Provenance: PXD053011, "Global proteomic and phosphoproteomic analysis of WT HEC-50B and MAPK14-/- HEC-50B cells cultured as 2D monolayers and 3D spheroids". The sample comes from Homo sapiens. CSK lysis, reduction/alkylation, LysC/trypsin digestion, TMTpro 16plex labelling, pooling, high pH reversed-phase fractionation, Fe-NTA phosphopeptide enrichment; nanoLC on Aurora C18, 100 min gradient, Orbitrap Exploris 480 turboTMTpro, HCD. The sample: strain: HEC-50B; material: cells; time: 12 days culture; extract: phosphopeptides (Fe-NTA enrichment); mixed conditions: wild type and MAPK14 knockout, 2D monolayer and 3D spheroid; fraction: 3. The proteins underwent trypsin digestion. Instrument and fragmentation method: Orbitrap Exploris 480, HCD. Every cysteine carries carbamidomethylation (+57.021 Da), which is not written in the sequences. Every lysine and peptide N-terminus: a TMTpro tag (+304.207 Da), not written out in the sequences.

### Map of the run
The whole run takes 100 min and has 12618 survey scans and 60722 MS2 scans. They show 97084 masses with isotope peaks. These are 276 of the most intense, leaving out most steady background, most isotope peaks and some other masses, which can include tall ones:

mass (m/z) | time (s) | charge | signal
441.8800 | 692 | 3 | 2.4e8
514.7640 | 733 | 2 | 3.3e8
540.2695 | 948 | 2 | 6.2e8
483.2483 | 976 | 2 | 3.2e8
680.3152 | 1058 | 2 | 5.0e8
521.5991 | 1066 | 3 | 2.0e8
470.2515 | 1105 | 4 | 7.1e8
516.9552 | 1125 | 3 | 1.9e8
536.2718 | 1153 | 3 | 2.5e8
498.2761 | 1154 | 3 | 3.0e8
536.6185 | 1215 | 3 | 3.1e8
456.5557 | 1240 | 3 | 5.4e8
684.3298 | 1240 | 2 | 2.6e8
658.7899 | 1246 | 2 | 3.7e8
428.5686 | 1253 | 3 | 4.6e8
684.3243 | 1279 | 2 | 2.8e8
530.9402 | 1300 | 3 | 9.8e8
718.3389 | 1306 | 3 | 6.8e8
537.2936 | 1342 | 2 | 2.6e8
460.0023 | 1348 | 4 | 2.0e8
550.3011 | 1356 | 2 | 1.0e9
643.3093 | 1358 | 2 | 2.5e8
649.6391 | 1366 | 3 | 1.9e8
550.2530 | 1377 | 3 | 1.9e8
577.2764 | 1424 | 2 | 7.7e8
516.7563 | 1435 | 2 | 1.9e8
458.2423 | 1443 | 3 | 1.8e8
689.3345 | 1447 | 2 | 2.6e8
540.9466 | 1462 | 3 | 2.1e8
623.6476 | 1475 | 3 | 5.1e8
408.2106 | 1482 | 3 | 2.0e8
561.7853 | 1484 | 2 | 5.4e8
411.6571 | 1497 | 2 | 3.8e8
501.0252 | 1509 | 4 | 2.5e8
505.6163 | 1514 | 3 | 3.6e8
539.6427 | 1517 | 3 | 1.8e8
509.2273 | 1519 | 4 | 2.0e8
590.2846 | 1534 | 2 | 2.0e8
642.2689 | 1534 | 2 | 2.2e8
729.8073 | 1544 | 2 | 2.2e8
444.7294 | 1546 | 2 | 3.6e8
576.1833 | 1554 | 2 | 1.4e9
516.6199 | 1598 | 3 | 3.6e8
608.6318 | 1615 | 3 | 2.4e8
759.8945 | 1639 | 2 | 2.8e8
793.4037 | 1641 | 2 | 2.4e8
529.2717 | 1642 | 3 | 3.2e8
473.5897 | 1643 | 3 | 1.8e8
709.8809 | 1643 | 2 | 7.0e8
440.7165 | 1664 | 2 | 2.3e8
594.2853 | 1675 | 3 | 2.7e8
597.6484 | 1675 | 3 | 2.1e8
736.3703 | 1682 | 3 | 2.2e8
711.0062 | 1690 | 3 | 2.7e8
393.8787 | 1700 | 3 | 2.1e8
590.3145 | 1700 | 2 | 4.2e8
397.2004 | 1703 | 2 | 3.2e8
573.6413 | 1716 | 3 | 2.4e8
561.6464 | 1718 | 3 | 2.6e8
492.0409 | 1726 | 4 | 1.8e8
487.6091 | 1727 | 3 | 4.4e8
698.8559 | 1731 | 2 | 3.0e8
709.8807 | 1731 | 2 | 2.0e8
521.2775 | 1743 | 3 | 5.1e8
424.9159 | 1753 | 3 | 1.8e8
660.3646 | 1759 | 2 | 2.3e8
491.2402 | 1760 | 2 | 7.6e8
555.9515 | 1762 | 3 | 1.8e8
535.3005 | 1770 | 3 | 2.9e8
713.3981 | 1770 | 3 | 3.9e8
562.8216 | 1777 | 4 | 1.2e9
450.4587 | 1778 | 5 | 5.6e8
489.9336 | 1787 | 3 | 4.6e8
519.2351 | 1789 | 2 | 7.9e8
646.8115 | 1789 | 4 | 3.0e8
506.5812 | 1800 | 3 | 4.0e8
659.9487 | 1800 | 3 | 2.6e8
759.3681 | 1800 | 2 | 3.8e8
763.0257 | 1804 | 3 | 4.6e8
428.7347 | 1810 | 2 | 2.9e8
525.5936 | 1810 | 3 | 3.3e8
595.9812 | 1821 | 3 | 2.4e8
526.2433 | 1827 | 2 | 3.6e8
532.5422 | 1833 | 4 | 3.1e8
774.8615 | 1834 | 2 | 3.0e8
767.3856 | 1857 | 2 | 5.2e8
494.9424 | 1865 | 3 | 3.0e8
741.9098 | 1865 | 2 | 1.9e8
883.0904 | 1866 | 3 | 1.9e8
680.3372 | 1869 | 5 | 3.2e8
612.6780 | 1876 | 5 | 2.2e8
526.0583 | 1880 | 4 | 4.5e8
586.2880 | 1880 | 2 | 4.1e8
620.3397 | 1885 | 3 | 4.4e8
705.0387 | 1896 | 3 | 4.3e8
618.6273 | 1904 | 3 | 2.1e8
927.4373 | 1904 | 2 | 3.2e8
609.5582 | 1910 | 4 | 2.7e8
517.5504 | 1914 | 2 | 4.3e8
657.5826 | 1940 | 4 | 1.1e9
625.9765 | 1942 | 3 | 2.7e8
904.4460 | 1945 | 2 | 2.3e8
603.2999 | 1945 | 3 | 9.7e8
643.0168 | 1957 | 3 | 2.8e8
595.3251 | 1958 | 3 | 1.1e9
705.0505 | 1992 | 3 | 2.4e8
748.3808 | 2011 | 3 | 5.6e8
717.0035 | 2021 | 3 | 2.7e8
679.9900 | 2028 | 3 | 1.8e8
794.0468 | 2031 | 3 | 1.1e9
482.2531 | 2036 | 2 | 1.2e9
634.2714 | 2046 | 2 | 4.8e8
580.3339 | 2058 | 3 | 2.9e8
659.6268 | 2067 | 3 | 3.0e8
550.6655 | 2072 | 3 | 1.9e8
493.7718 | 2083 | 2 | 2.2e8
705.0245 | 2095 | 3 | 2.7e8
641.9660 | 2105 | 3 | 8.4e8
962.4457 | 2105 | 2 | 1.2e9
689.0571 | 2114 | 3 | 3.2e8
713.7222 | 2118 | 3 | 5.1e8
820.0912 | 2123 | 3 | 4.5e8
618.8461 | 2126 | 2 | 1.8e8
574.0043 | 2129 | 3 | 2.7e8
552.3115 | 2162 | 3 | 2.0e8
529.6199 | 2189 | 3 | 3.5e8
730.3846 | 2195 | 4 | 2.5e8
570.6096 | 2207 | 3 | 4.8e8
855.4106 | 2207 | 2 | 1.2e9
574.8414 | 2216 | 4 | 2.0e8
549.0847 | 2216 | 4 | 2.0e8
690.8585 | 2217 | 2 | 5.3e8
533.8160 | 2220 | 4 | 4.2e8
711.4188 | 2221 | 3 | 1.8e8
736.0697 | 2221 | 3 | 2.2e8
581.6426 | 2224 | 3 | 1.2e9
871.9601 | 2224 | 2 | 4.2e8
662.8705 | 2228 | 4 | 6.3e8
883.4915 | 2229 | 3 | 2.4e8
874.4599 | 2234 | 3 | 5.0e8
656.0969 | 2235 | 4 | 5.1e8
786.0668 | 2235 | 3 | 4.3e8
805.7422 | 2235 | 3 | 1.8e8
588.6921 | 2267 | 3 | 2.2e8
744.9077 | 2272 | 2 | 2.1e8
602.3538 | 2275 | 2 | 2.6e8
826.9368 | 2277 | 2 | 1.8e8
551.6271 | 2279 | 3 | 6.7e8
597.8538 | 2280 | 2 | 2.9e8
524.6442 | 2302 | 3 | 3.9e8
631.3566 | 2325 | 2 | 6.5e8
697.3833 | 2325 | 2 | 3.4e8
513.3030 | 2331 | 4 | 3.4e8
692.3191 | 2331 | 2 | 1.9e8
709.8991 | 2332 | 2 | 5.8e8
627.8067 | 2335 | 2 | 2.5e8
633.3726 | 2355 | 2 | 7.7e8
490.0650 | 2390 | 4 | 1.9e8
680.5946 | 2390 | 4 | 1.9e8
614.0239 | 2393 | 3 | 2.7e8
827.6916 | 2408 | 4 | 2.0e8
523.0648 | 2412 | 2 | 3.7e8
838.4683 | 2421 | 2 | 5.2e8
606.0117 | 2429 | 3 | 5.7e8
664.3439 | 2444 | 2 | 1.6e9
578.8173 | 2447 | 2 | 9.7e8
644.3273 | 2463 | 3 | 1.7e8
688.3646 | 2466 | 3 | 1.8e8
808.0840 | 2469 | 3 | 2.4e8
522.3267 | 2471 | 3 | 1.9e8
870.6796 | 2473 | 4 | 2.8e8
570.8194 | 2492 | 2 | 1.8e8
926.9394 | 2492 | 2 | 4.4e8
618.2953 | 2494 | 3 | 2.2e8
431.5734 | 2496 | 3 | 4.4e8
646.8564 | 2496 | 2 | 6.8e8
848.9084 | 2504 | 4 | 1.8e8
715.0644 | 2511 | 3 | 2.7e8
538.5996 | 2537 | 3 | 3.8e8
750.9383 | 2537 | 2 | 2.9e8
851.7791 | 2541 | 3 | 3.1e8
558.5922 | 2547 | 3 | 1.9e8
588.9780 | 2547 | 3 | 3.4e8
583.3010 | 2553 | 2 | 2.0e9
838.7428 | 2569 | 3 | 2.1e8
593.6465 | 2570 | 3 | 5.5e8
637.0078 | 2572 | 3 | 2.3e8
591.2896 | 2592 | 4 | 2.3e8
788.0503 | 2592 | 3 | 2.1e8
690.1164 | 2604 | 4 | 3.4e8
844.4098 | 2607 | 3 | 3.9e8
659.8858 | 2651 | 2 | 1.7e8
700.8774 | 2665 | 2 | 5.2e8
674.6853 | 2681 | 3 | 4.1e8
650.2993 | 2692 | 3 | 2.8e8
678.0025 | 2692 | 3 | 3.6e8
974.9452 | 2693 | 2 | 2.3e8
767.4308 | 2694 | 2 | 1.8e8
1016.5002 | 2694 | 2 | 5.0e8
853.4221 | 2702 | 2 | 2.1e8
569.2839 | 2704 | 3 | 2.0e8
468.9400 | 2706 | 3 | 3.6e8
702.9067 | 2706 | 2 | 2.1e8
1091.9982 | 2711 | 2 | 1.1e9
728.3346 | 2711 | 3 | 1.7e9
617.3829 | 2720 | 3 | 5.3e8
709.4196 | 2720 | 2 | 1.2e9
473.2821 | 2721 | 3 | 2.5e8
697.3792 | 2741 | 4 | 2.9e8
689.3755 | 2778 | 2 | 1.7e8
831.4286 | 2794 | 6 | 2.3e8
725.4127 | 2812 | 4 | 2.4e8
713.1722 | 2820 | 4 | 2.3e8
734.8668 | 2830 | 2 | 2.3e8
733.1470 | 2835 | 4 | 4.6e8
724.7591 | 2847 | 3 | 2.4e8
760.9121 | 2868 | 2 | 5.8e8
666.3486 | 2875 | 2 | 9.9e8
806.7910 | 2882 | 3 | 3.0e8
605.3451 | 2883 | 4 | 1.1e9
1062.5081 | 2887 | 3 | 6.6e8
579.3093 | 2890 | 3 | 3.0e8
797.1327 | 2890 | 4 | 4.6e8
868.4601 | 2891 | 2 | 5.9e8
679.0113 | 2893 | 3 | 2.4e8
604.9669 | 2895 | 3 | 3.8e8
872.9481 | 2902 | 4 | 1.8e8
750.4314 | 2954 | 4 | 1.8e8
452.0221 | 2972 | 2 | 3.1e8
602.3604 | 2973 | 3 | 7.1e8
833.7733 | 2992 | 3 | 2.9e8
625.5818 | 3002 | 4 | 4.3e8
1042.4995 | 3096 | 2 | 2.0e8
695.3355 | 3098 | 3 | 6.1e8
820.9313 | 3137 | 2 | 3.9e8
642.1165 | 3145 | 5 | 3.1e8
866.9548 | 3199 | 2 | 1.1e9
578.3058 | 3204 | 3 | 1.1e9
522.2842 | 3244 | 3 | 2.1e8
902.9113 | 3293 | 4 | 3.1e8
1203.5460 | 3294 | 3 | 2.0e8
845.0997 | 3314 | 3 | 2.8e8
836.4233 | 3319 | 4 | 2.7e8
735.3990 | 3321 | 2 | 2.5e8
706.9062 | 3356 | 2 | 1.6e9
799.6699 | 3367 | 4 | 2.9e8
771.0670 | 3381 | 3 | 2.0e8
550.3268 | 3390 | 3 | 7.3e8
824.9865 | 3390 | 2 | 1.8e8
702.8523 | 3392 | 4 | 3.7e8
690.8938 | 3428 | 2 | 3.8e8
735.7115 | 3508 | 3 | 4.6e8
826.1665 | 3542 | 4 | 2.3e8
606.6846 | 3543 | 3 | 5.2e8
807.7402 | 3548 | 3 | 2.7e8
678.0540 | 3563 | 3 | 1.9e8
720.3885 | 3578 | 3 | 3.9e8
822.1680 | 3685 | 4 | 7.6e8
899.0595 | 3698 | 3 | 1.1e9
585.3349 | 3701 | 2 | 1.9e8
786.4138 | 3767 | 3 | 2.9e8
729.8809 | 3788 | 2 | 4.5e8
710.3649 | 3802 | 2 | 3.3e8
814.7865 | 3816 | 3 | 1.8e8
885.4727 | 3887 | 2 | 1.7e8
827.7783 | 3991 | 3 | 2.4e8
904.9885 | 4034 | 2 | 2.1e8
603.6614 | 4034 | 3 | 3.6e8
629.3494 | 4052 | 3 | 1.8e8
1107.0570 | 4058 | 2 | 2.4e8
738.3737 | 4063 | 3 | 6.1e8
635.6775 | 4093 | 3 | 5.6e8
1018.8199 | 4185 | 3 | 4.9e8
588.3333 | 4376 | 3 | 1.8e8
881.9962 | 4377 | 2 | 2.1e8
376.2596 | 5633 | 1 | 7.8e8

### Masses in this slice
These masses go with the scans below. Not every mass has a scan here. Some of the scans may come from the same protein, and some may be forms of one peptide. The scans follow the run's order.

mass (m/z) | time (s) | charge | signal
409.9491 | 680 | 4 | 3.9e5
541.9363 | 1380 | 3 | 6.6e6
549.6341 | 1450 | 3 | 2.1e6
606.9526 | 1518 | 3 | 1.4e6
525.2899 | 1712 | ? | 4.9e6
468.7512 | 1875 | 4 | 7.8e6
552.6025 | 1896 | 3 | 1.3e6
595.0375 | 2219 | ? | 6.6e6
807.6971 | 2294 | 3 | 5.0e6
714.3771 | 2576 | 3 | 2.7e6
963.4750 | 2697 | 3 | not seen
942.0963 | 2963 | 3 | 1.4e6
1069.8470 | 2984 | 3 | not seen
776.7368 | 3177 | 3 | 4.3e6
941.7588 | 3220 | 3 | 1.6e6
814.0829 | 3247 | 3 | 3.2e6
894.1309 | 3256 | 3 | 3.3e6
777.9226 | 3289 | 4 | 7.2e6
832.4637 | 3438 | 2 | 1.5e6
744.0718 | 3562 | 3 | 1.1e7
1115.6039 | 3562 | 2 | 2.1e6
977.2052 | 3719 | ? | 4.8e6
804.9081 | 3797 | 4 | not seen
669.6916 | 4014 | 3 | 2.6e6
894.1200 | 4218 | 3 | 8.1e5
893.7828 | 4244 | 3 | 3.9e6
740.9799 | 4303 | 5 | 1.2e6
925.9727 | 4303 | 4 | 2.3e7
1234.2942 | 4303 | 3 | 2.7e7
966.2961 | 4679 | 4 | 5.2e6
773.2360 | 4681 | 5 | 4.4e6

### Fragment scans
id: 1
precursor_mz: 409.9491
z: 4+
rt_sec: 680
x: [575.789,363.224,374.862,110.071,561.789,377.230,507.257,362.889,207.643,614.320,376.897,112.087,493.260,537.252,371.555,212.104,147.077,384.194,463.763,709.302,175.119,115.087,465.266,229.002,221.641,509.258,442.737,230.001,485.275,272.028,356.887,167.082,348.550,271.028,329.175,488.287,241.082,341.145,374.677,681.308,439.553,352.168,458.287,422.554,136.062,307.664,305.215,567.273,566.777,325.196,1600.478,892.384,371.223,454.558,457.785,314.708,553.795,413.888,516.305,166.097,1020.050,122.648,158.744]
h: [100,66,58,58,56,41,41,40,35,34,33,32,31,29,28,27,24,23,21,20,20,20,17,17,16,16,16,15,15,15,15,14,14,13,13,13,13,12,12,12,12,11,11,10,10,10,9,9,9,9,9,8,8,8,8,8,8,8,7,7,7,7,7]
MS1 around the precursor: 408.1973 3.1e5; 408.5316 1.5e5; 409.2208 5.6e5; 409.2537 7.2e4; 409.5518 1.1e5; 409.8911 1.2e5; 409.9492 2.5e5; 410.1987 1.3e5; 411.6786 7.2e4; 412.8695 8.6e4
Candidate: HGDNREHPNEQ, likely
Protein: C-terminal-binding protein 2 (CTBP2, P56545), if the peptide is right
What each peak is:
y1 +Q 147.077
b1(2+) +H 221.641
b3 +GD 614.320
b3(2+) 307.664
b5(2+) +NR 442.737
b6(2+) +E 507.257
b7(2+) +H 575.789
b7(3+) 384.194
b9(3+) +PN 454.558
y7-17 892.384
b7-18(2+) 566.777
b7-17(2+) 567.273
internal-PNE 341.145
internal-NREH 537.252
immonium H 110.071
immonium R-17 112.087
whole tag 305.215

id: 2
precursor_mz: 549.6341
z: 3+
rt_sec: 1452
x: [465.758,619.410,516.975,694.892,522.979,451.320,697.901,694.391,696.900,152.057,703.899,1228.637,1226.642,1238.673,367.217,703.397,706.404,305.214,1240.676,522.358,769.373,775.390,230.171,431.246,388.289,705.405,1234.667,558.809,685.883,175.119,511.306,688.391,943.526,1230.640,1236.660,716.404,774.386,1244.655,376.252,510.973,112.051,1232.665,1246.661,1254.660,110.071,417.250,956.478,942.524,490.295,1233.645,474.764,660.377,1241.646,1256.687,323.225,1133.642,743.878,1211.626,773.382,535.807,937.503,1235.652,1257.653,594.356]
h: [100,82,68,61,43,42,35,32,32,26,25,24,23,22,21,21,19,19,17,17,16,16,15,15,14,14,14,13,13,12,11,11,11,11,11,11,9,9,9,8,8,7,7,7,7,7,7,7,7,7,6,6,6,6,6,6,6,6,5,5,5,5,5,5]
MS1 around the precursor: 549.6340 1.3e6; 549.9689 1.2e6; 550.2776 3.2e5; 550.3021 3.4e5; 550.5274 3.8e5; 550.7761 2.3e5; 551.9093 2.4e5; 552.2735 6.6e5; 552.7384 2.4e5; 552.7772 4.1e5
Candidate: ANSRQS(ph)PAK, confident
Protein: Histone acetyltransferase KAT6B (KAT6B, Q8WYB5)
What each peak is:
y1 +K 451.320
y2 +A 522.358
y3 +P 619.410
b1 +A 376.252
b2 +N 490.295
b4(2+) +SR 367.217
b5(2+) +Q 431.246
b4-17 716.404
b6-98(2+) 465.758
p-98(3+) 516.975
whole tag 305.214

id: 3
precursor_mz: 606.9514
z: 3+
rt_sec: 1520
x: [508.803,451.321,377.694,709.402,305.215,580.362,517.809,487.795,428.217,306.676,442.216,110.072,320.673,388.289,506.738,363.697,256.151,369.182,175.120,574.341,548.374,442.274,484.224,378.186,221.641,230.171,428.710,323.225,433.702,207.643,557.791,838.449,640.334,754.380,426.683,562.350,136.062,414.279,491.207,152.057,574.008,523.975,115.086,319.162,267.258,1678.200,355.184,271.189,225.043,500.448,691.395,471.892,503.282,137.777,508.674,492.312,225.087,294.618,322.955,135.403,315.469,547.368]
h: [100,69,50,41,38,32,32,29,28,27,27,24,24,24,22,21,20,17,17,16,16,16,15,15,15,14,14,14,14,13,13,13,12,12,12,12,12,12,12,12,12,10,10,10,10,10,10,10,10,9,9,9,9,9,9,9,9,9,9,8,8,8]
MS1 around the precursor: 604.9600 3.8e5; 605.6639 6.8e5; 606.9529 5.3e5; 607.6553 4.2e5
Candidate: HS(ph)ENEEEEK, confident
Protein: Nucleosome assembly protein 1-like 4 (NAP1L4, Q99733)
What each peak is:
y1 +K 451.321
y2 +E 580.362
y3 +E 709.402
y4 +E 838.449
b1 +H 442.274
b1(2+) 221.641
b4(2+) +S(ph)EN 426.683
b5(2+) +E 491.207
y2-18 562.350
y3-18 691.395
b2-98(2+) 256.151
b3-98 640.334
b3-98(2+) 320.673
b4-98 754.380
b4-98(2+) 377.694
b5-98(2+) 442.216
b6-98(2+) 506.738
a1 414.279
immonium H 110.072
whole tag 305.215

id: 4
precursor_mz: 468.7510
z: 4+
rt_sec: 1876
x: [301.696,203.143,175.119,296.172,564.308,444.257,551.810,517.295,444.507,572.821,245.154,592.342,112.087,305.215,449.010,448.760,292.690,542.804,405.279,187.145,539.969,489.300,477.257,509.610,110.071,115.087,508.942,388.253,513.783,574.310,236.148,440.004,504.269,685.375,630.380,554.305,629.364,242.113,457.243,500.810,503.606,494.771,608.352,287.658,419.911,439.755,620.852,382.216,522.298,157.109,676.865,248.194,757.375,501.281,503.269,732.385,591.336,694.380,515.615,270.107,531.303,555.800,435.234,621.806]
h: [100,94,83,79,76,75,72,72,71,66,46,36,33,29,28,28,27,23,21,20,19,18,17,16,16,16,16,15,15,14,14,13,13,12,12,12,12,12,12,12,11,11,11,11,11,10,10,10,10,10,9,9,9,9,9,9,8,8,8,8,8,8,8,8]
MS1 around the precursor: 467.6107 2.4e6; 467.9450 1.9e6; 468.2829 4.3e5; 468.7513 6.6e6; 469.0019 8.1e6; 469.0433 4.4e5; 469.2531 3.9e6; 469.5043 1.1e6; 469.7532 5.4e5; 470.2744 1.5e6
Candidate: unidentified

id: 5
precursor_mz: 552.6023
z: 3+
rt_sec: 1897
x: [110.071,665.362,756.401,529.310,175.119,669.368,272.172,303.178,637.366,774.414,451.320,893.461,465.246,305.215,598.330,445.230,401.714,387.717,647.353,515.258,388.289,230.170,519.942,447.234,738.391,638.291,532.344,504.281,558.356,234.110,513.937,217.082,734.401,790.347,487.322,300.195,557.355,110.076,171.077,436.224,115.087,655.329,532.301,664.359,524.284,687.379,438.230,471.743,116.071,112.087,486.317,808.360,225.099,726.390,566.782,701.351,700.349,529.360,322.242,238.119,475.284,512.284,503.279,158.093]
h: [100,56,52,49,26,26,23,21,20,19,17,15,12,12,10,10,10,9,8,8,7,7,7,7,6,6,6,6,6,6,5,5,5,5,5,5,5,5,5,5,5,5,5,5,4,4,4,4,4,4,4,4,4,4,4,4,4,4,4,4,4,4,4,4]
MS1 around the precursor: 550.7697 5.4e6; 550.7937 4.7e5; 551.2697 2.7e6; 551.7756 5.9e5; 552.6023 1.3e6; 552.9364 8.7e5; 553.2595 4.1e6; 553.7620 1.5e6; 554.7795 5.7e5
Candidate: CSLHSAS(ph)PASVR, likely; or CSLHS(ph)ASPASVR, unlikely
These differ only in where the modification sits.
Protein: NHS-like protein 3 (NHSL3, Q9P206)
What each peak is (top candidate):
y1 +R 175.119
y5 529.310
b1 +C 465.246
b3 +SL 665.362
b4(2+) +H 401.714
b5(2+) +S 445.230
y1-17 158.093
y5-17 512.284
y6-98 598.330
y7-98 669.368
y8-98 756.401
y9-98 893.461
y9-98(2+) 447.234
b3-18 647.353
b5-18(2+) 436.224
b6-18(2+) 471.743
b7-98(2+) 515.258
a2 524.284
a3 637.366
p-98(3+) 519.942
internal-HS 225.099
immonium H 110.071
immonium R-17 112.087
whole tag 305.215

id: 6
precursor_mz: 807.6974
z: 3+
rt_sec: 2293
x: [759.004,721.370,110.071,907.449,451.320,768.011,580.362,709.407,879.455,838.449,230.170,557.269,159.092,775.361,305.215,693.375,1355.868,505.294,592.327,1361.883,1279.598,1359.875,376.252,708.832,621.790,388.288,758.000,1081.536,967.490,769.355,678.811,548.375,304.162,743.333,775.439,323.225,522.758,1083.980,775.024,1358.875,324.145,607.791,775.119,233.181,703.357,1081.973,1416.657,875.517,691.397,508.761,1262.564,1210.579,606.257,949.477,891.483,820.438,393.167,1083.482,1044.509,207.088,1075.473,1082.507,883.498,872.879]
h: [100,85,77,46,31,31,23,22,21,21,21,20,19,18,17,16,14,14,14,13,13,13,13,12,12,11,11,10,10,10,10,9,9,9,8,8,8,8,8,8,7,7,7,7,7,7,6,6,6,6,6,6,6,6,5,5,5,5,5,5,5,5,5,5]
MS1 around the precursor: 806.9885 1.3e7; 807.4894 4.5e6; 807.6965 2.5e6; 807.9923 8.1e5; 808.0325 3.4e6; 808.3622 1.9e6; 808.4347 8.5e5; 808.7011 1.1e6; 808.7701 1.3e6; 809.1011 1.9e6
Against scan 3, the neutral mass is about 602.24 Da heavier. The peaks in common include scan 3's y1, y2, y3 and y4. Shifted by that mass, divided by the ion's charge: scan 3's b1 to 1044.509 (b6 here), b1(2+) to 522.758 (b6(2+) here).
Candidate: AESEWHS(ph)ENEEEEK, confident
Protein: Nucleosome assembly protein 1-like 4 (NAP1L4, Q99733)
What each peak is:
y1 +K 451.320
y2 +E 580.362
y3 +E 709.407
y4 +E 838.449
y5 +E 967.490
y6 +N 1081.536
y7 +E 1210.579
b1 +A 376.252
b2 +E 505.294
b3 +S 592.327
b4 +E 721.370
b5 +W 907.449
b6 +H 1044.509
b6(2+) 522.758
b7(2+) +S(ph) 606.257
y3-18 691.397
y4-18 820.438
y5-18 949.477
y8-98 1279.598
y9-98 1416.657
y9-98(2+) 708.832
b4-18 703.357
b7-98(2+) 557.269
b8-98(2+) 621.790
b9-98(2+) 678.811
b10-98(2+) 743.333
a4 693.375
a5 879.455
internal-WH 324.145
immonium H 110.071
immonium W 159.092
whole tag 305.215

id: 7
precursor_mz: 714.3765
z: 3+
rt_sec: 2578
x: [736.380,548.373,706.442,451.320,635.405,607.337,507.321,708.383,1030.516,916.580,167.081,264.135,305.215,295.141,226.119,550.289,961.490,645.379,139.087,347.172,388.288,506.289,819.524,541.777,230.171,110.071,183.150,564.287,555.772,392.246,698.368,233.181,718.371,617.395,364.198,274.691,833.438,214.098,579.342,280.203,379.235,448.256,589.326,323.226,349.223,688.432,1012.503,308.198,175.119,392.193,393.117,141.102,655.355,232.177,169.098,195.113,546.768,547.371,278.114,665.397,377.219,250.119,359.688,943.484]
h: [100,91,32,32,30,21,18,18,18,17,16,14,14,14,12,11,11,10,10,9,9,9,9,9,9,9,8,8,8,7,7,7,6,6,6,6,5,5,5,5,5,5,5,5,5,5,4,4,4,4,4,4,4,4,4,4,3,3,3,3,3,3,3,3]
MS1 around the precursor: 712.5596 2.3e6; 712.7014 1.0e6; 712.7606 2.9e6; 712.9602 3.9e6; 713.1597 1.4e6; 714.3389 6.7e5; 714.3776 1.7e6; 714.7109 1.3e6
Candidate: SNTEPQS(ph)PPIASPK, confident
Protein: TATA element modulatory factor (TMF1, P82094)
What each peak is:
y1 +K 451.320
y2 +P 548.373
y2(2+) 274.691
y3 +S 635.405
y4 +A 706.442
y5 +I 819.524
y6 +P 916.580
y7(2+) +P 507.321
b1 +S 392.246
b2 +N 506.289
b3 +T 607.337
b4 +E 736.380
b5 +P 833.438
b6 +Q 961.490
y3-18 617.395
y4-18 688.432
b3-18 589.326
b4-18 718.371
b6-18 943.484
b7-98 1030.516
a3 579.342
a4 708.383
internal-PP 195.113
internal-PQ 226.119
internal-PPI 308.198
internal-PPIA 379.235
internal-PQS(ph) 393.117
whole tag 305.215

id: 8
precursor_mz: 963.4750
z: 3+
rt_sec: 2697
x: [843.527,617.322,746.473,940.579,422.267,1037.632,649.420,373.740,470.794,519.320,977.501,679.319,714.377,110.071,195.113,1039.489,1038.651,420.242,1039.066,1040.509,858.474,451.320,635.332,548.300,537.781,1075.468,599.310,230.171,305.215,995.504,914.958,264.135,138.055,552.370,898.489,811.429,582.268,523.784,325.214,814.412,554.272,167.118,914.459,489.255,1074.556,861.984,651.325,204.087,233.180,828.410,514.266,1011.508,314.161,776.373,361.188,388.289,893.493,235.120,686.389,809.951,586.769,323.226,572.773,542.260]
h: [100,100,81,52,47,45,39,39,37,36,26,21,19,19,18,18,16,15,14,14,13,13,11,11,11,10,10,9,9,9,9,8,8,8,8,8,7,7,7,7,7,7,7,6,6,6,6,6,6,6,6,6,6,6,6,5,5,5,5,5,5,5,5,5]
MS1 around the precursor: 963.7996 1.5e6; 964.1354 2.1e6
Candidate: DQS(ph)PPPS(ph)PPPSYHPPPPPTK, probable
Protein: NHS-like protein 3 (NHSL3, Q9P206)
What each peak is:
y1 +K 451.320
y2 +T 552.370
y3 +P 649.420
y3(2+) 325.214
y4 +P 746.473
y4(2+) 373.740
y5 +P 843.527
y5(2+) 422.267
y6 +P 940.579
y6(2+) 470.794
y7 +P 1037.632
y7(2+) 519.320
y12(2+) 809.951
y13(2+) +P 858.474
b1 +D 420.242
b2 +Q 548.300
b3-98 617.322
b4-98 714.377
b5-98 811.429
internal-PP-28 167.118
internal-PP 195.113
internal-HP 235.120
internal-PPPSY 542.260
internal-PPSYH 582.268
internal-PPPSYH 679.319
immonium H 110.071
whole tag 305.215

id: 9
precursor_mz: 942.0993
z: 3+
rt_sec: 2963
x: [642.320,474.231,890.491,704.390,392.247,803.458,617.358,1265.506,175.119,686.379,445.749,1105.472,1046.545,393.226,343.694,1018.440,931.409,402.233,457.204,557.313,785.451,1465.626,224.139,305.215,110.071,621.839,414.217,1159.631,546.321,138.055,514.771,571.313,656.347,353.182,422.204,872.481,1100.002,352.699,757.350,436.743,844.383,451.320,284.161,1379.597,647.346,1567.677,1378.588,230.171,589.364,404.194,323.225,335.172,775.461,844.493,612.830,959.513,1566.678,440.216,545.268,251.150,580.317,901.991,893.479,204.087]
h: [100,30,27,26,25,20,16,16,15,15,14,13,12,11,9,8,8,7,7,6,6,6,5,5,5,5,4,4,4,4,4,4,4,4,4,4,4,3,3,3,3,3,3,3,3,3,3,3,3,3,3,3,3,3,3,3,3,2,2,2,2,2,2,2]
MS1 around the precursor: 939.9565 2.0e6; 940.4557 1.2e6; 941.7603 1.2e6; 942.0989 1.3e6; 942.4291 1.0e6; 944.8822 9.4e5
Candidate: SPGASVSSS(ph)LTSLCSSSSDPAPSDR via the M+1 peak, possible; or SPGASVSS(ph)SLTSLCSSSSDPAPSDR via the M+1 peak, possible
These differ only in where the modification sits.
Protein: NHS-like protein 3 (NHSL3, Q9P206)
What each peak is (top candidate):
y1 +R 175.119
y4 +PSD 474.231
y5 +A 545.268
y6 +P 642.320
y7 +D 757.350
y8 +S 844.383
y9 +S 931.409
y10 +S 1018.440
y11 +S 1105.472
y12 +C 1265.506
y13 +L 1378.588
y14 +S 1465.626
y15 +T 1566.678
b1 +S 392.247
b3 +PG 546.321
b4 +A 617.358
b5 +S 704.390
b6 +V 803.458
b7 +S 890.491
y4-17 457.204
b5-18 686.379
b6-18 785.451
b7-18 872.481
b8-18 959.513
b9-98 1046.545
b10-98 1159.631
a4 589.364
a6 775.461
internal-PAPS 353.182
whole tag 305.215
y13 13C 1379.597
y15 13C 1567.677

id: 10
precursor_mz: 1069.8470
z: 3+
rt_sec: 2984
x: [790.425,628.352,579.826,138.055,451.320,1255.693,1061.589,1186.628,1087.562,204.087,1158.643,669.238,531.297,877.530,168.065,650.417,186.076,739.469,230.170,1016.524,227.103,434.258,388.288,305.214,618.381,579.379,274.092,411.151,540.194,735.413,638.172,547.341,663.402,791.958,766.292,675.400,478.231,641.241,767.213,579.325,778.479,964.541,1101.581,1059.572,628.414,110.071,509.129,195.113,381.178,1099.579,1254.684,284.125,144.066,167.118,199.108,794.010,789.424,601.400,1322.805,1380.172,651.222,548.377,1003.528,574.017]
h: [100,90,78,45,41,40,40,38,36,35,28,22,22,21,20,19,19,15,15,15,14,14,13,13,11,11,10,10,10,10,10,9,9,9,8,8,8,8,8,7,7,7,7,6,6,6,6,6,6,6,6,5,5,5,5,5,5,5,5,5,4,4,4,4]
Candidate: ELAGDPEAVPES(ph)DEEPPPGEQAQK, confident
Protein: Histone acetyltransferase KAT6B (KAT6B, Q8WYB5)
What each peak is:
y1 +K 451.320
y2 +Q 579.379
y3 +A 650.417
y4 +Q 778.479
y6 +GE 964.541
y7 +P 1061.589
y7(2+) 531.297
y8 +P 1158.643
y8(2+) 579.826
y9 +P 1255.693
y9(2+) 628.352
b1 +E 434.258
b2 +L 547.341
b3 +A 618.381
b4 +G 675.400
b5 +D 790.425
b7 +PE 1016.524
b8 +A 1087.562
b9 +V 1186.628
a8 1059.572
internal-PP-28 167.118
internal-PP 195.113
internal-PE-28 199.108
internal-PE 227.103
internal-PGE 284.125
internal-PPGE 381.178
internal-PPPGE 478.231
internal-PES(ph)D 509.129
internal-PES(ph)DE 638.172
internal-PES(ph)DEE 767.213
whole tag 305.214

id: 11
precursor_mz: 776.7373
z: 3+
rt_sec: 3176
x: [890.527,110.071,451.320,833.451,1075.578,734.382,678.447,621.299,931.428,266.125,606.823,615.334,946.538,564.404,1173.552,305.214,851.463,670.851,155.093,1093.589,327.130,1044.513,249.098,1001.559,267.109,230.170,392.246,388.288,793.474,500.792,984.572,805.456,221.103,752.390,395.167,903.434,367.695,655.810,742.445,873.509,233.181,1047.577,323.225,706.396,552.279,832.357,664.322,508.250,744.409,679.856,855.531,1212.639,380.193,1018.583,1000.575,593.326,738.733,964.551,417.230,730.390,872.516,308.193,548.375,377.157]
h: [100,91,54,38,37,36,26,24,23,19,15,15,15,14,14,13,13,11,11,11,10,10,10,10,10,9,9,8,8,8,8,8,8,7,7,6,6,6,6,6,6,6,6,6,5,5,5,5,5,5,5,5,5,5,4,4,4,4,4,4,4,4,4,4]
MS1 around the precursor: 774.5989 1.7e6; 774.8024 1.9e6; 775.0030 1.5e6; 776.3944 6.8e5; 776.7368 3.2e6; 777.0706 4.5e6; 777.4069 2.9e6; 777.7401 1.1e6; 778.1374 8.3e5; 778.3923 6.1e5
Candidate: SCS(ph)LVLEHQPDNIK, confident
Protein: Peptidyl-prolyl cis-trans isomerase FKBP8 (FKBP8, Q14318)
What each peak is:
y1 +K 451.320
y2 +I 564.404
y3 +N 678.447
y4 +D 793.474
y5 +P 890.527
y6 +Q 1018.583
b1 +S 392.246
b2 +C 552.279
b4 +S(ph)L 832.357
b5 +V 931.428
b6 +L 1044.513
b7 +E 1173.552
b8(2+) +H 655.810
y5-18 872.516
y5-17 873.509
y6-18 1000.575
y6-17 1001.559
y6-18(2+) 500.792
b3-98 621.299
b4-98 734.382
b5-98 833.451
b6-98 946.538
b7-98 1075.578
b8-98 1212.639
b8-98(2+) 606.823
b9-98(2+) 670.851
a5 903.434
internal-EH-18 249.098
internal-HQ 266.125
internal-EH 267.109
internal-PDN 327.130
internal-EHQ-18 377.157
internal-LEH 380.193
internal-EHQ 395.167
internal-LEHQ 508.250
immonium H 110.071
whole tag 305.214

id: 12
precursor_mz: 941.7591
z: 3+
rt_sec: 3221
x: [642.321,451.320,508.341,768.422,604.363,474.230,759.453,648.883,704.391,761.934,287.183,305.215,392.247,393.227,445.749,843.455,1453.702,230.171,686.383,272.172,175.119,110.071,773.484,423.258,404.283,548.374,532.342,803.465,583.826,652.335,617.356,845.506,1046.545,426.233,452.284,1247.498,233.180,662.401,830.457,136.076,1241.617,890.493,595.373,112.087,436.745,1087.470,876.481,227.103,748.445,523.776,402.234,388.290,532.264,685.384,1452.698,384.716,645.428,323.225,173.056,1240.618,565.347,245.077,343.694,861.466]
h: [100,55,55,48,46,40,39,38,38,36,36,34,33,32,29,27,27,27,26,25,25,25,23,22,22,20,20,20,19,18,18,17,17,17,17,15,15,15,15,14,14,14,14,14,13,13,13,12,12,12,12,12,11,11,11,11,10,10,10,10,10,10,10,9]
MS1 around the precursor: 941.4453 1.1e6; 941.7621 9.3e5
Candidate: SPGASVSSSLTSLCSSS(ph)SDPAPSDR, unlikely; or SPGASVSSSLTSLCSSSS(ph)DPAPSDR, unlikely; or SPGASVSSSLTSLCSS(ph)SSDPAPSDR, unlikely; or SPGASVSSSLTSLCS(ph)SSSDPAPSDR, unlikely
These differ only in where the modification sits.
Protein: NHS-like protein 3 (NHSL3, Q9P206), if the peptide is right
What each peak is (top candidate):
y1 +R 175.119
y4 +PSD 474.230
y6 +PA 642.321
b1 +S 392.247
b4 +PGA 617.356
b5 +S 704.391
b6 +V 803.465
b7 +S 890.493
y11-98 1087.470
y12-98 1247.498
b5-18 686.383
b9-18 1046.545
immonium R-17 112.087
whole tag 305.215

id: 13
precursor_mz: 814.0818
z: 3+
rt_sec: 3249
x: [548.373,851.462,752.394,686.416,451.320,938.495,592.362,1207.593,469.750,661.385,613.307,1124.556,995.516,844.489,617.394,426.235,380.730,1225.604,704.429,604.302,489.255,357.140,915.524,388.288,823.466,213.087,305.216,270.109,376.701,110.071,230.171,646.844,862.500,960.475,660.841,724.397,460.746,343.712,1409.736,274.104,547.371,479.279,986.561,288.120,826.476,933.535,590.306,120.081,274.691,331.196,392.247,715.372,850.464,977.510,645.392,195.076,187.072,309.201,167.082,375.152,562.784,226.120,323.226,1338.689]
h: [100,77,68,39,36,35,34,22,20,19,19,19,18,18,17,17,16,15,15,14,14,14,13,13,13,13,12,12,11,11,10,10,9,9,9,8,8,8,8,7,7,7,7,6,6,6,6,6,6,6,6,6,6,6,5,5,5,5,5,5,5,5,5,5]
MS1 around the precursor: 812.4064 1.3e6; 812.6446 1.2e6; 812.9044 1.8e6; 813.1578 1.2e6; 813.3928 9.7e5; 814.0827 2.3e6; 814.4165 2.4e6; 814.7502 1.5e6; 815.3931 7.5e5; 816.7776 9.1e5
Candidate: SSLCVSGETLAAGTSS(ph)PK, confident
Protein: TATA element modulatory factor (TMF1, P82094)
What each peak is:
y1 +K 451.320
y2 +P 548.373
y2(2+) 274.691
y3 +S(ph) 715.372
y6 +GTS 960.475
b1 +S 392.247
b2 +S 479.279
b3 +L 592.362
b4 +C 752.394
b5 +V 851.462
b6 +S 938.495
b7 +G 995.516
b8 +E 1124.556
b9 +T 1225.604
b10 +L 1338.689
b11 +A 1409.736
y3-98 617.394
y3-98(2+) 309.201
y4-98 704.429
y6-98 862.500
y7-98 933.535
b7-18 977.510
b9-18 1207.593
a4 724.397
a5 823.466
internal-GE 187.072
internal-GET-18 270.109
internal-SGE 274.104
internal-GET 288.120
internal-SGET 375.152
whole tag 305.216

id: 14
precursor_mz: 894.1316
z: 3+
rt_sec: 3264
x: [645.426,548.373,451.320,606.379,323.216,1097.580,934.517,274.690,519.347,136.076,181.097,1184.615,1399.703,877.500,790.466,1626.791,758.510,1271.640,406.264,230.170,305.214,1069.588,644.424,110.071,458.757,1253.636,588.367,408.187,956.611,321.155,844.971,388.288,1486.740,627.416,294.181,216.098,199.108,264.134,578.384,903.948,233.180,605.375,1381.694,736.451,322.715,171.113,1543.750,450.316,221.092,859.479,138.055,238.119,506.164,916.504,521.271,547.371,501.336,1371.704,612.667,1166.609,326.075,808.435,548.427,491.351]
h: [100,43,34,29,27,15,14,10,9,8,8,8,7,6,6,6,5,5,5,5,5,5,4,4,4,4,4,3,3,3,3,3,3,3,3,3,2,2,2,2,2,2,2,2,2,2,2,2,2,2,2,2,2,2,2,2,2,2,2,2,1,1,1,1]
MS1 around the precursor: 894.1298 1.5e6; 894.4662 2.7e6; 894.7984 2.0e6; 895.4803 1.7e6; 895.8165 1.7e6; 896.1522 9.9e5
Candidate: TLSPSSGYSSQSGT(ph)PTLPPK, probable
Protein: NHS-like protein 3 (NHSL3, Q9P206)
What each peak is:
y1 +K 451.320
y2 +P 548.373
y2(2+) 274.690
y3 +P 645.426
y3(2+) 323.216
y4 +L 758.510
y6 +PT 956.611
b1 +T 406.264
b2 +L 519.347
b3 +S 606.379
b5 +PS 790.466
b6 +S 877.500
b7 +G 934.517
b8 +Y 1097.580
b9 +S 1184.615
b10 +S 1271.640
b11 +Q 1399.703
b12 +S 1486.740
b13 +G 1543.750
y3-18 627.416
b2-18 501.336
b3-18 588.367
b6-18 859.479
b7-18 916.504
b9-18 1166.609
b10-18 1253.636
b11-18 1381.694
b14-98 1626.791
a2 491.351
a3 578.384
a8 1069.588
a11 1371.704
internal-PT-28 171.113
internal-PT-18 181.097
internal-PT 199.108
internal-SQ 216.098
internal-GY 221.092
internal-SGT(ph) 326.075
immonium Y 136.076
whole tag 305.214

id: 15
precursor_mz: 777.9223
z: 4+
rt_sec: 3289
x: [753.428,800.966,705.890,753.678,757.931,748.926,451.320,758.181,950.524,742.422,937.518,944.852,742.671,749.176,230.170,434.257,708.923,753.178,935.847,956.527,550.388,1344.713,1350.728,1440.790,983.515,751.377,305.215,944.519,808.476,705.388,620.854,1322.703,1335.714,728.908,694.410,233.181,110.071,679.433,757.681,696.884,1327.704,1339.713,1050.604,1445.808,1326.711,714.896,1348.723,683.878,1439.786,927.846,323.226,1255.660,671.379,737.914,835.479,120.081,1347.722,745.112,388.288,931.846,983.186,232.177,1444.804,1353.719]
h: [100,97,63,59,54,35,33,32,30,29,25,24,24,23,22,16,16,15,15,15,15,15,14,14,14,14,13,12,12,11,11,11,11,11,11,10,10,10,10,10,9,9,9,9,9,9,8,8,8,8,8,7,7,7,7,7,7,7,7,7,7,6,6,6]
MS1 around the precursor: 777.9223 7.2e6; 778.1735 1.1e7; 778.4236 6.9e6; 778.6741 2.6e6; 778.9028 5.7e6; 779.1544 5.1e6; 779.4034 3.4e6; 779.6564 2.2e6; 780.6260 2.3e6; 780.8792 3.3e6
Candidate: ETSEGKTS(ph)PSPIRIEEEVK, probable; or ETSEGKTSPS(ph)PIRIEEEVK, unlikely
These differ only in where the modification sits.
Protein: Histone acetyltransferase KAT6B (KAT6B, Q8WYB5)
What each peak is (top candidate):
y1 +K 451.320
y2 +V 550.388
y3 +E 679.433
y4 +E 808.476
y5 +E 937.518
y6 +I 1050.604
y9(2+) +PIR 708.923
y11(2+) +PS 800.966
b1 +E 434.257
b4 +TSE 751.377
b6(2+) +GK 620.854
b7(2+) +T 671.379
y12-98(2+) 835.479
b8-98(2+) 705.890
p-98(4+) 753.428
whole tag 305.215
p-98(4+) 13C 753.678

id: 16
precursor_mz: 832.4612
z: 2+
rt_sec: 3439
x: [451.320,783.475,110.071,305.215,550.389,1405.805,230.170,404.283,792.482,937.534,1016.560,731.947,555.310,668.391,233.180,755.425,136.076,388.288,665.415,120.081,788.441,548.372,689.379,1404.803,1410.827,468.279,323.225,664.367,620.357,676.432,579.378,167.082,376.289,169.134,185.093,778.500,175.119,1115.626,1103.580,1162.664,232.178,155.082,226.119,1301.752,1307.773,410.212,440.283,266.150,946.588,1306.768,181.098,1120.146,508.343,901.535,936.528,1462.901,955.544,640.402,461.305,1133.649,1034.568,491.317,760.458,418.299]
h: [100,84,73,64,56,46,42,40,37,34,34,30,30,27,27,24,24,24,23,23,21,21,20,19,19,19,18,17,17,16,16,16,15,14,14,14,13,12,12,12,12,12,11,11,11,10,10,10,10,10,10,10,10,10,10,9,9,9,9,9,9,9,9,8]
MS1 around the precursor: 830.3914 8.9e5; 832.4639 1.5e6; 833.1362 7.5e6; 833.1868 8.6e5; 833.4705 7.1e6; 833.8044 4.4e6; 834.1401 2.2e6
Candidate: VSES(ph)VIDVK, confident
Protein: TATA element modulatory factor (TMF1, P82094)
What each peak is:
y1 +K 451.320
y2 +V 550.389
y3 +D 665.415
y4 +I 778.500
b1 +V 404.283
b2 +S 491.317
b3 +E 620.357
y6-98 946.588
y8-98 1162.664
b4-98 689.379
b5-98 788.441
b6-98 901.535
b7-98 1016.560
b8-98 1115.626
a1 376.289
p-98(2+) 783.475
whole tag 305.215

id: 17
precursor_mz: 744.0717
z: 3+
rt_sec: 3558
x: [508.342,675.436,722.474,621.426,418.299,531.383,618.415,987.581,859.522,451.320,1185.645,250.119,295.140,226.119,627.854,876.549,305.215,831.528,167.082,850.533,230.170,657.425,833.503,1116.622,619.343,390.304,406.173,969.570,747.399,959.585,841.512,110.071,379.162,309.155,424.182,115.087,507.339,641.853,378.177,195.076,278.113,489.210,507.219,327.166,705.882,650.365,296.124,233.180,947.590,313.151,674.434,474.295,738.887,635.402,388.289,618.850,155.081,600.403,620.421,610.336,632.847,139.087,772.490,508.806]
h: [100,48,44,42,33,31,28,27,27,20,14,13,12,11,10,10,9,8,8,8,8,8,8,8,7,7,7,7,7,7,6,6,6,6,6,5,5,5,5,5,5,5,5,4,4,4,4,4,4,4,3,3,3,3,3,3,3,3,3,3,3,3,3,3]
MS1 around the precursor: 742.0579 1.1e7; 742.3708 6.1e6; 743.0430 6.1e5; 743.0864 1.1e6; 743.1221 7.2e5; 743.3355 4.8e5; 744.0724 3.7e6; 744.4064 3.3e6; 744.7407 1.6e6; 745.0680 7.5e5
Candidate: LLSGPSQES(ph)PQTLGK, confident
Protein: DNA-binding protein REPIN1 (REPIN1, Q9BWE0)
What each peak is:
y1 +K 451.320
y2 +G 508.342
y3 +L 621.426
y4 +T 722.474
y5 +Q 850.533
y6 +P 947.590
y6(2+) 474.295
b1 +L 418.299
b2 +L 531.383
b3 +S 618.415
b4 +G 675.436
b5 +P 772.490
b6 +S 859.522
b7 +Q 987.581
b8 +E 1116.622
y5-17 833.503
y7-98(2+) 508.806
b3-18 600.403
b4-18 657.425
b6-18 841.512
b7-18 969.570
b9-98 1185.645
a1 390.304
a6 831.528
a7 959.585
internal-GP 155.081
internal-PQ 226.119
internal-PSQ-18 295.140
internal-PQT-18 309.155
internal-PSQ 313.151
internal-PQT 327.166
whole tag 305.215

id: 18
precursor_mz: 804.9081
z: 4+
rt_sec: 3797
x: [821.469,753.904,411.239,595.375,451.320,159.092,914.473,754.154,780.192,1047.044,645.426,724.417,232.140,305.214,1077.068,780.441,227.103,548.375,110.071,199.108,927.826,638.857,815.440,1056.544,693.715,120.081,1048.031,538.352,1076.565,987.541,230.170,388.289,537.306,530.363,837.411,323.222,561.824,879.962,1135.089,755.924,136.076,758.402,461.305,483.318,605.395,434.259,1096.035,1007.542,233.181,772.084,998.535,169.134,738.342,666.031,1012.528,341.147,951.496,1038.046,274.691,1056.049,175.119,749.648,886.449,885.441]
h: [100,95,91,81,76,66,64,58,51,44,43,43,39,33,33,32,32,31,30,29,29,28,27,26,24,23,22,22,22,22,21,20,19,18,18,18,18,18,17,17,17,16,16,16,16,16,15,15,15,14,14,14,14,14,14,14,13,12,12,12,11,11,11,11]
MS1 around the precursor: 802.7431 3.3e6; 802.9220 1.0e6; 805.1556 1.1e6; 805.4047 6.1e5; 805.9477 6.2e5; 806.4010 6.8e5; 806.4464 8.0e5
Candidate: ESGCVLGLRPGAQES(ph)PVSWPEGSK via the M+1 peak, probable; or ESGCVLGLRPGAQESPVS(ph)WPEGSK via the M+1 peak, unlikely
These differ only in where the modification sits.
Protein: Coiled-coil domain-containing protein 9B (CCDC9B, Q6ZUT6)
What each peak is (top candidate):
y1 +K 451.320
y2 +S 538.352
y3 +G 595.375
y4 +E 724.417
y5 +P 821.469
y5(2+) 411.239
y6 +W 1007.542
b1 +E 434.259
b4 +SGC 738.342
b5 +V 837.411
b9(2+) 638.857
b13(2+) 815.440
b14(2+) +E 879.962
y7-18 1076.565
b15-98(2+) 914.473
b17-98(2+) 1012.528
b18-98(2+) 1056.049
b18-18(2+) 1096.035
internal-PE-28 199.108
internal-PE 227.103
immonium W 159.092
whole tag 305.214
b18-98(2+) 13C 1056.544

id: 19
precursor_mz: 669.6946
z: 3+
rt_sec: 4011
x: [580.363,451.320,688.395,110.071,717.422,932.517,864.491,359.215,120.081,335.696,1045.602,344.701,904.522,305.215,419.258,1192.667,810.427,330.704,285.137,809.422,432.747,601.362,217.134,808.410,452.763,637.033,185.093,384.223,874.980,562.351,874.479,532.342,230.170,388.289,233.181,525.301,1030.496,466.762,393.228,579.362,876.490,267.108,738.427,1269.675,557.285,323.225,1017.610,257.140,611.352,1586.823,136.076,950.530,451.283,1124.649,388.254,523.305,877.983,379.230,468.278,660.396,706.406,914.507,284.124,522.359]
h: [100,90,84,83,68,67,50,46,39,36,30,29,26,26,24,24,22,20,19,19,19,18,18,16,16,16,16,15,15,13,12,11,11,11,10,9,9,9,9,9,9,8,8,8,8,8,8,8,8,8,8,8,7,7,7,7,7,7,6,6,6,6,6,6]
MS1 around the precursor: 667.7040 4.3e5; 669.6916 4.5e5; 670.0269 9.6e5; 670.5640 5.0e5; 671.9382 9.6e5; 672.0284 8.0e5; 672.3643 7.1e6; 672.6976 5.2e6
Candidate: NLS(ph)SPFIFHEK, possible; or NLSS(ph)PFIFHEK, possible
These differ only in where the modification sits.
Protein: Cationic amino acid transporter 2 (SLC7A2, P52569)
What each peak is (top candidate):
y1 +K 451.320
y2 +E 580.363
y3 +H 717.422
y3(2+) 359.215
y4 +F 864.491
y4(2+) 432.747
y6 +FI 1124.649
y7(2+) +P 611.352
b1 +N 419.258
b2 +L 532.342
b6 1030.496
y2-18 562.351
b3-98 601.362
b4-98 688.395
b6-98 932.517
b7-98 1045.602
b8-98 1192.667
p-98(3+) 637.033
internal-SP 185.093
internal-FH-28 257.140
internal-HE 267.108
internal-FH 285.137
immonium H 110.071
immonium F 120.081
whole tag 305.215

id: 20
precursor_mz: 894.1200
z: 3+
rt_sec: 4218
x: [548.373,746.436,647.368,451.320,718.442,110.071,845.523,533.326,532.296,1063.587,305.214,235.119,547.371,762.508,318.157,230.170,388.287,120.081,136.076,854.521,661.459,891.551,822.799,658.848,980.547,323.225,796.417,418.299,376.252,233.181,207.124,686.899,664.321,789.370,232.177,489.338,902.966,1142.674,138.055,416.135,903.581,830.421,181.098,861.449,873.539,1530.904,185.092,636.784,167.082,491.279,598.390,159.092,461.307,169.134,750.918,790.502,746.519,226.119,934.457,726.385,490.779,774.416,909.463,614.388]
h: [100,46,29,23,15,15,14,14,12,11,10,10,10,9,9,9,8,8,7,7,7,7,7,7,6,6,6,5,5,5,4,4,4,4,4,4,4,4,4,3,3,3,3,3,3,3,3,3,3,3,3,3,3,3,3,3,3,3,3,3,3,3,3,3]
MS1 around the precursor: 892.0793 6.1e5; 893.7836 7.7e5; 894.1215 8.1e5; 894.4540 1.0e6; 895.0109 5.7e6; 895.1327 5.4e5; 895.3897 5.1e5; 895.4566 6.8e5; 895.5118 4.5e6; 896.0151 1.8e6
Candidate: LDNVPHT(ph)PS(ph)SYIETLPK via the M+1 peak, probable; or LDNVPHT(ph)PSS(ph)YIETLPK via the M+1 peak, unlikely
These differ only in where the modification sits.
Protein: Nucleosome assembly protein 1-like 4 (NAP1L4, Q99733)
What each peak is (top candidate):
y1 +K 451.320
y2 +P 548.373
y3 +L 661.459
y4 +T 762.508
y5 +E 891.551
b1 +L 418.299
b2 +D 533.326
b3 +N 647.368
b4 +V 746.436
b6 +PH 980.547
b6(2+) 490.779
y5-18 873.539
b7-98 1063.587
b7-98(2+) 532.296
b9-98(2+) 664.321
b11-98(2+) 789.370
a4 718.442
internal-PH-28 207.124
internal-PH 235.119
internal-PHT(ph) 416.135
immonium H 110.071
immonium Y 136.076
whole tag 305.214
b6(2+) 13C 491.279

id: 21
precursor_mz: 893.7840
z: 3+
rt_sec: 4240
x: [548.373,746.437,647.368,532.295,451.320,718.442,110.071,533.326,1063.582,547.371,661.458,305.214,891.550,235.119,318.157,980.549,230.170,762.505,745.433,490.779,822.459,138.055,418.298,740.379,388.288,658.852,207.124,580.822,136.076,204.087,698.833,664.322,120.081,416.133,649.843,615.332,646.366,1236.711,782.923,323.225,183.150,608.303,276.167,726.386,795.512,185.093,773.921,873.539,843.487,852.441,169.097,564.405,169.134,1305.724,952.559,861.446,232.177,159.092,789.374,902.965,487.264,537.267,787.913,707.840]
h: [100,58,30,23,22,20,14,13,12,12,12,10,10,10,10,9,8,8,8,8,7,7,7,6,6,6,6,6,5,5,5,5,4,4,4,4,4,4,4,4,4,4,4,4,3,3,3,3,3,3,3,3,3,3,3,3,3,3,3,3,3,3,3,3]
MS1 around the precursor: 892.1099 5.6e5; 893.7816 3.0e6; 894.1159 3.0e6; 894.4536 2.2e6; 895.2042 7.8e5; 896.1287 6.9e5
Candidate: LDNVPHT(ph)PS(ph)SYIETLPK, likely; or LDNVPHT(ph)PSS(ph)YIETLPK, unlikely
These differ only in where the modification sits.
Protein: Nucleosome assembly protein 1-like 4 (NAP1L4, Q99733)
What each peak is (top candidate):
y1 +K 451.320
y2 +P 548.373
y3 +L 661.458
y4 +T 762.505
y5 +E 891.550
b1 +L 418.298
b2 +D 533.326
b3 +N 647.368
b4 +V 746.437
b5 +P 843.487
b6 +H 980.549
b6(2+) 490.779
y5-18 873.539
y8-18 1236.711
b7-98 1063.582
b7-98(2+) 532.295
b8-98(2+) 580.822
b9-98(2+) 664.322
b10-98(2+) 707.840
b11-98(2+) 789.374
a4 718.442
a6 952.559
internal-PH-28 207.124
internal-PH 235.119
internal-PHT(ph) 416.133
immonium H 110.071
immonium Y 136.076
whole tag 305.214

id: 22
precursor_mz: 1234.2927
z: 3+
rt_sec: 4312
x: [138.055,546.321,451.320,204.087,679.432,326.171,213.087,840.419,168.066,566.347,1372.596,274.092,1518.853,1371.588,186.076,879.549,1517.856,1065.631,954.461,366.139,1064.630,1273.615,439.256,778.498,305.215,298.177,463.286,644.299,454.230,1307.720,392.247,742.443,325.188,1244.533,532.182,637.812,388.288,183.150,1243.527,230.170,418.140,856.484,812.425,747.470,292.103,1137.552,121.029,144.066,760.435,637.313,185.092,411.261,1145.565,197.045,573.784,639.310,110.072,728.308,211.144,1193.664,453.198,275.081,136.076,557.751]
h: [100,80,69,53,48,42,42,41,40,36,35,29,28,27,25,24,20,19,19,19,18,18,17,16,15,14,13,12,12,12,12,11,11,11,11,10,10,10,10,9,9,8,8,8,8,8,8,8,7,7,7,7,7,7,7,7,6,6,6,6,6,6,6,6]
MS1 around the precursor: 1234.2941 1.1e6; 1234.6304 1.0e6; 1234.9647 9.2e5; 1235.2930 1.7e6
Candidate: SAT(ph)PVNCEQPDILVSSTPINEGQTVLDK, confident
Protein: TATA element modulatory factor (TMF1, P82094)
What each peak is:
y1 +K 451.320
y2 +D 566.347
y3 +L 679.432
y4 +V 778.498
y5 +T 879.549
y7 +GQ 1064.630
y8 +E 1193.664
y9 +N 1307.720
y11 +PI 1517.856
b1 +S 392.247
b2 +A 463.286
b3 +T(ph) 644.299
b5 +PV 840.419
b6 +N 954.461
b8 +CE 1243.527
b9 +Q 1371.588
b3-98 546.321
b5-98 742.443
b6-98 856.484
b8-98 1145.565
b9-98 1273.615
a5 812.425
internal-PI-28 183.150
internal-PD-28 185.092
internal-PI 211.144
internal-PD 213.087
internal-NC 275.081
internal-PIN 325.188
internal-PDI 326.171
internal-CEQ 418.140
internal-PDIL 439.256
internal-QPDI 454.230
internal-NCEQ 532.182
internal-PINEGQ 639.310
internal-PVNCEQ 728.308
whole tag 305.215
y7 13C 1065.631
b8 13C 1244.533
b9 13C 1372.596
y11 13C 1518.853

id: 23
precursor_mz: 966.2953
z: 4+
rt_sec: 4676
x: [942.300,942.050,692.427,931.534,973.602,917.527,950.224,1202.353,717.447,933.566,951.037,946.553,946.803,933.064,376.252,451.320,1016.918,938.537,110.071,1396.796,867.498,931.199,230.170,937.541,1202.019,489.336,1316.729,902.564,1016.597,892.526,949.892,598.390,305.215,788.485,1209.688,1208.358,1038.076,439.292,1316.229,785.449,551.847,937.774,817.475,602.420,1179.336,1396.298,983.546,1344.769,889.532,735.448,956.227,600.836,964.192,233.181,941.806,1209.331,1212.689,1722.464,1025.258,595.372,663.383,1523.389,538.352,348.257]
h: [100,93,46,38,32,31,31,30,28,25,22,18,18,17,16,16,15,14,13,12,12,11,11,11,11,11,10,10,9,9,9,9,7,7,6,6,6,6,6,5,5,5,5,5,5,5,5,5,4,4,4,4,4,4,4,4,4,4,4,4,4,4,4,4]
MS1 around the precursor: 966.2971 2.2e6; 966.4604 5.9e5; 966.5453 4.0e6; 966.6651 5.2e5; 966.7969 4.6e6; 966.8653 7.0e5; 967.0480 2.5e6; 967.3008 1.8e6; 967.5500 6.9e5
Candidate: AILDAEPGPRPALQPS(ph)PSIRLPLDAPLPGSK, confident
Protein: TBC1 domain family member 10A (TBC1D10A, Q9BXI6)
What each peak is:
y1 +K 451.320
y2 +S 538.352
y3 +G 595.372
y4 +P 692.427
y6 +PL 902.564
y7 +A 973.602
y15(2+) 933.064
y23(3+) 931.199
b1 +A 376.252
b2 +I 489.336
b3 +L 602.420
b4 +D 717.447
b5 +A 788.485
b6 +E 917.527
b14(2+) 867.498
a1 348.257
a6 889.532
p-98(4+) 941.806
whole tag 305.215
y15(2+) 13C 933.566

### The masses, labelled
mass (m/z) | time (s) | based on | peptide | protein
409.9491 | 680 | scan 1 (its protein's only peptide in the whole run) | HGDNREHPNEQ (uncertain) | CTBP2, if the peptide is right (rests on one peptide)
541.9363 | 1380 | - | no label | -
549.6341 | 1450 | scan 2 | ANSRQS(ph)PAK | KAT6B
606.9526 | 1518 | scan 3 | HS(ph)ENEEEEK | NAP1L4
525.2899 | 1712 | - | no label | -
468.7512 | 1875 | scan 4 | no label | -
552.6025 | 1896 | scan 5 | CSLHSAS(ph)PASVR (site uncertain) | NHSL3
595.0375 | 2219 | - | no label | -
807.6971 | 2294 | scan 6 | AESEWHS(ph)ENEEEEK | NAP1L4
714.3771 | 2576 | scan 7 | SNTEPQS(ph)PPIASPK | TMF1
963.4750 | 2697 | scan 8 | DQS(ph)PPPS(ph)PPPSYHPPPPPTK | NHSL3
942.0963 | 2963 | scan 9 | SPGASVSSS(ph)LTSLCSSSSDPAPSDR via the M+1 peak (site uncertain) | NHSL3
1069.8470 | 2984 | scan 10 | ELAGDPEAVPES(ph)DEEPPPGEQAQK | KAT6B
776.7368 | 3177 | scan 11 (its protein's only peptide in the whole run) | SCS(ph)LVLEHQPDNIK | FKBP8 (rests on one peptide)
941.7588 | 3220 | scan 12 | SPGASVSSSLTSLCSSS(ph)SDPAPSDR (only a guess) | NHSL3, if the peptide is right
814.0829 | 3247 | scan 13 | SSLCVSGETLAAGTSS(ph)PK | TMF1
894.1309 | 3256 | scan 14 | TLSPSSGYSSQSGT(ph)PTLPPK | NHSL3
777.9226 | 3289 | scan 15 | ETSEGKTS(ph)PSPIRIEEEVK (site uncertain) | KAT6B
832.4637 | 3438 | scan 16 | VSES(ph)VIDVK | TMF1
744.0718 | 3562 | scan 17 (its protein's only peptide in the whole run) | LLSGPSQES(ph)PQTLGK | REPIN1 (rests on one peptide)
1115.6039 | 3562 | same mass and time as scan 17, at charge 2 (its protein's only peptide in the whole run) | LLSGPSQES(ph)PQTLGK | REPIN1 (rests on one peptide)
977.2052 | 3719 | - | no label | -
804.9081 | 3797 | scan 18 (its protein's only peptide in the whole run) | ESGCVLGLRPGAQES(ph)PVSWPEGSK via the M+1 peak (site uncertain) | CCDC9B (rests on one peptide)
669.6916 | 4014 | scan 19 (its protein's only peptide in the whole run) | NLS(ph)SPFIFHEK (site uncertain) | SLC7A2 (rests on one peptide)
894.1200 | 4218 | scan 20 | LDNVPHT(ph)PS(ph)SYIETLPK via the M+1 peak (site uncertain) | NAP1L4
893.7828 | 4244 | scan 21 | LDNVPHT(ph)PS(ph)SYIETLPK (site uncertain) | NAP1L4
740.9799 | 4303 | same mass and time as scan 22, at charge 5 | SAT(ph)PVNCEQPDILVSSTPINEGQTVLDK | TMF1
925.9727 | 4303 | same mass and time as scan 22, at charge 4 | SAT(ph)PVNCEQPDILVSSTPINEGQTVLDK | TMF1
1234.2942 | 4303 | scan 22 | SAT(ph)PVNCEQPDILVSSTPINEGQTVLDK | TMF1
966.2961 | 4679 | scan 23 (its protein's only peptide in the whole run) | AILDAEPGPRPALQPS(ph)PSIRLPLDAPLPGSK | TBC1D10A (rests on one peptide)
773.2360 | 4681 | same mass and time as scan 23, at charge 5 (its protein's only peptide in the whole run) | AILDAEPGPRPALQPS(ph)PSIRLPLDAPLPGSK | TBC1D10A (rests on one peptide)

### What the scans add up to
- Scans 2, 10 and 15: 3 peptides of Histone acetyltransferase KAT6B (KAT6B, Q8WYB5). These scans cover residues 1030-1038, 1294-1312 and 1491-1514 of its 2073 residues.
- Scans 3, 6, 20 and 21: 3 peptides of Nucleosome assembly protein 1-like 4 (NAP1L4, Q99733). These scans cover residues 45-61 and 119-132 of its 375 residues.
- Scans 5, 8, 9 and 14: 4 peptides of NHS-like protein 3 (NHSL3, Q9P206). These scans cover residues 321-332, 518-537, 562-586 and 667-686 of its 1035 residues. Scan 12 may belong here too.
- Scans 7, 13, 16 and 22: 4 peptides of TATA element modulatory factor (TMF1, P82094). These scans cover residues 66-79, 155-172, 196-204 and 399-426 of its 1093 residues.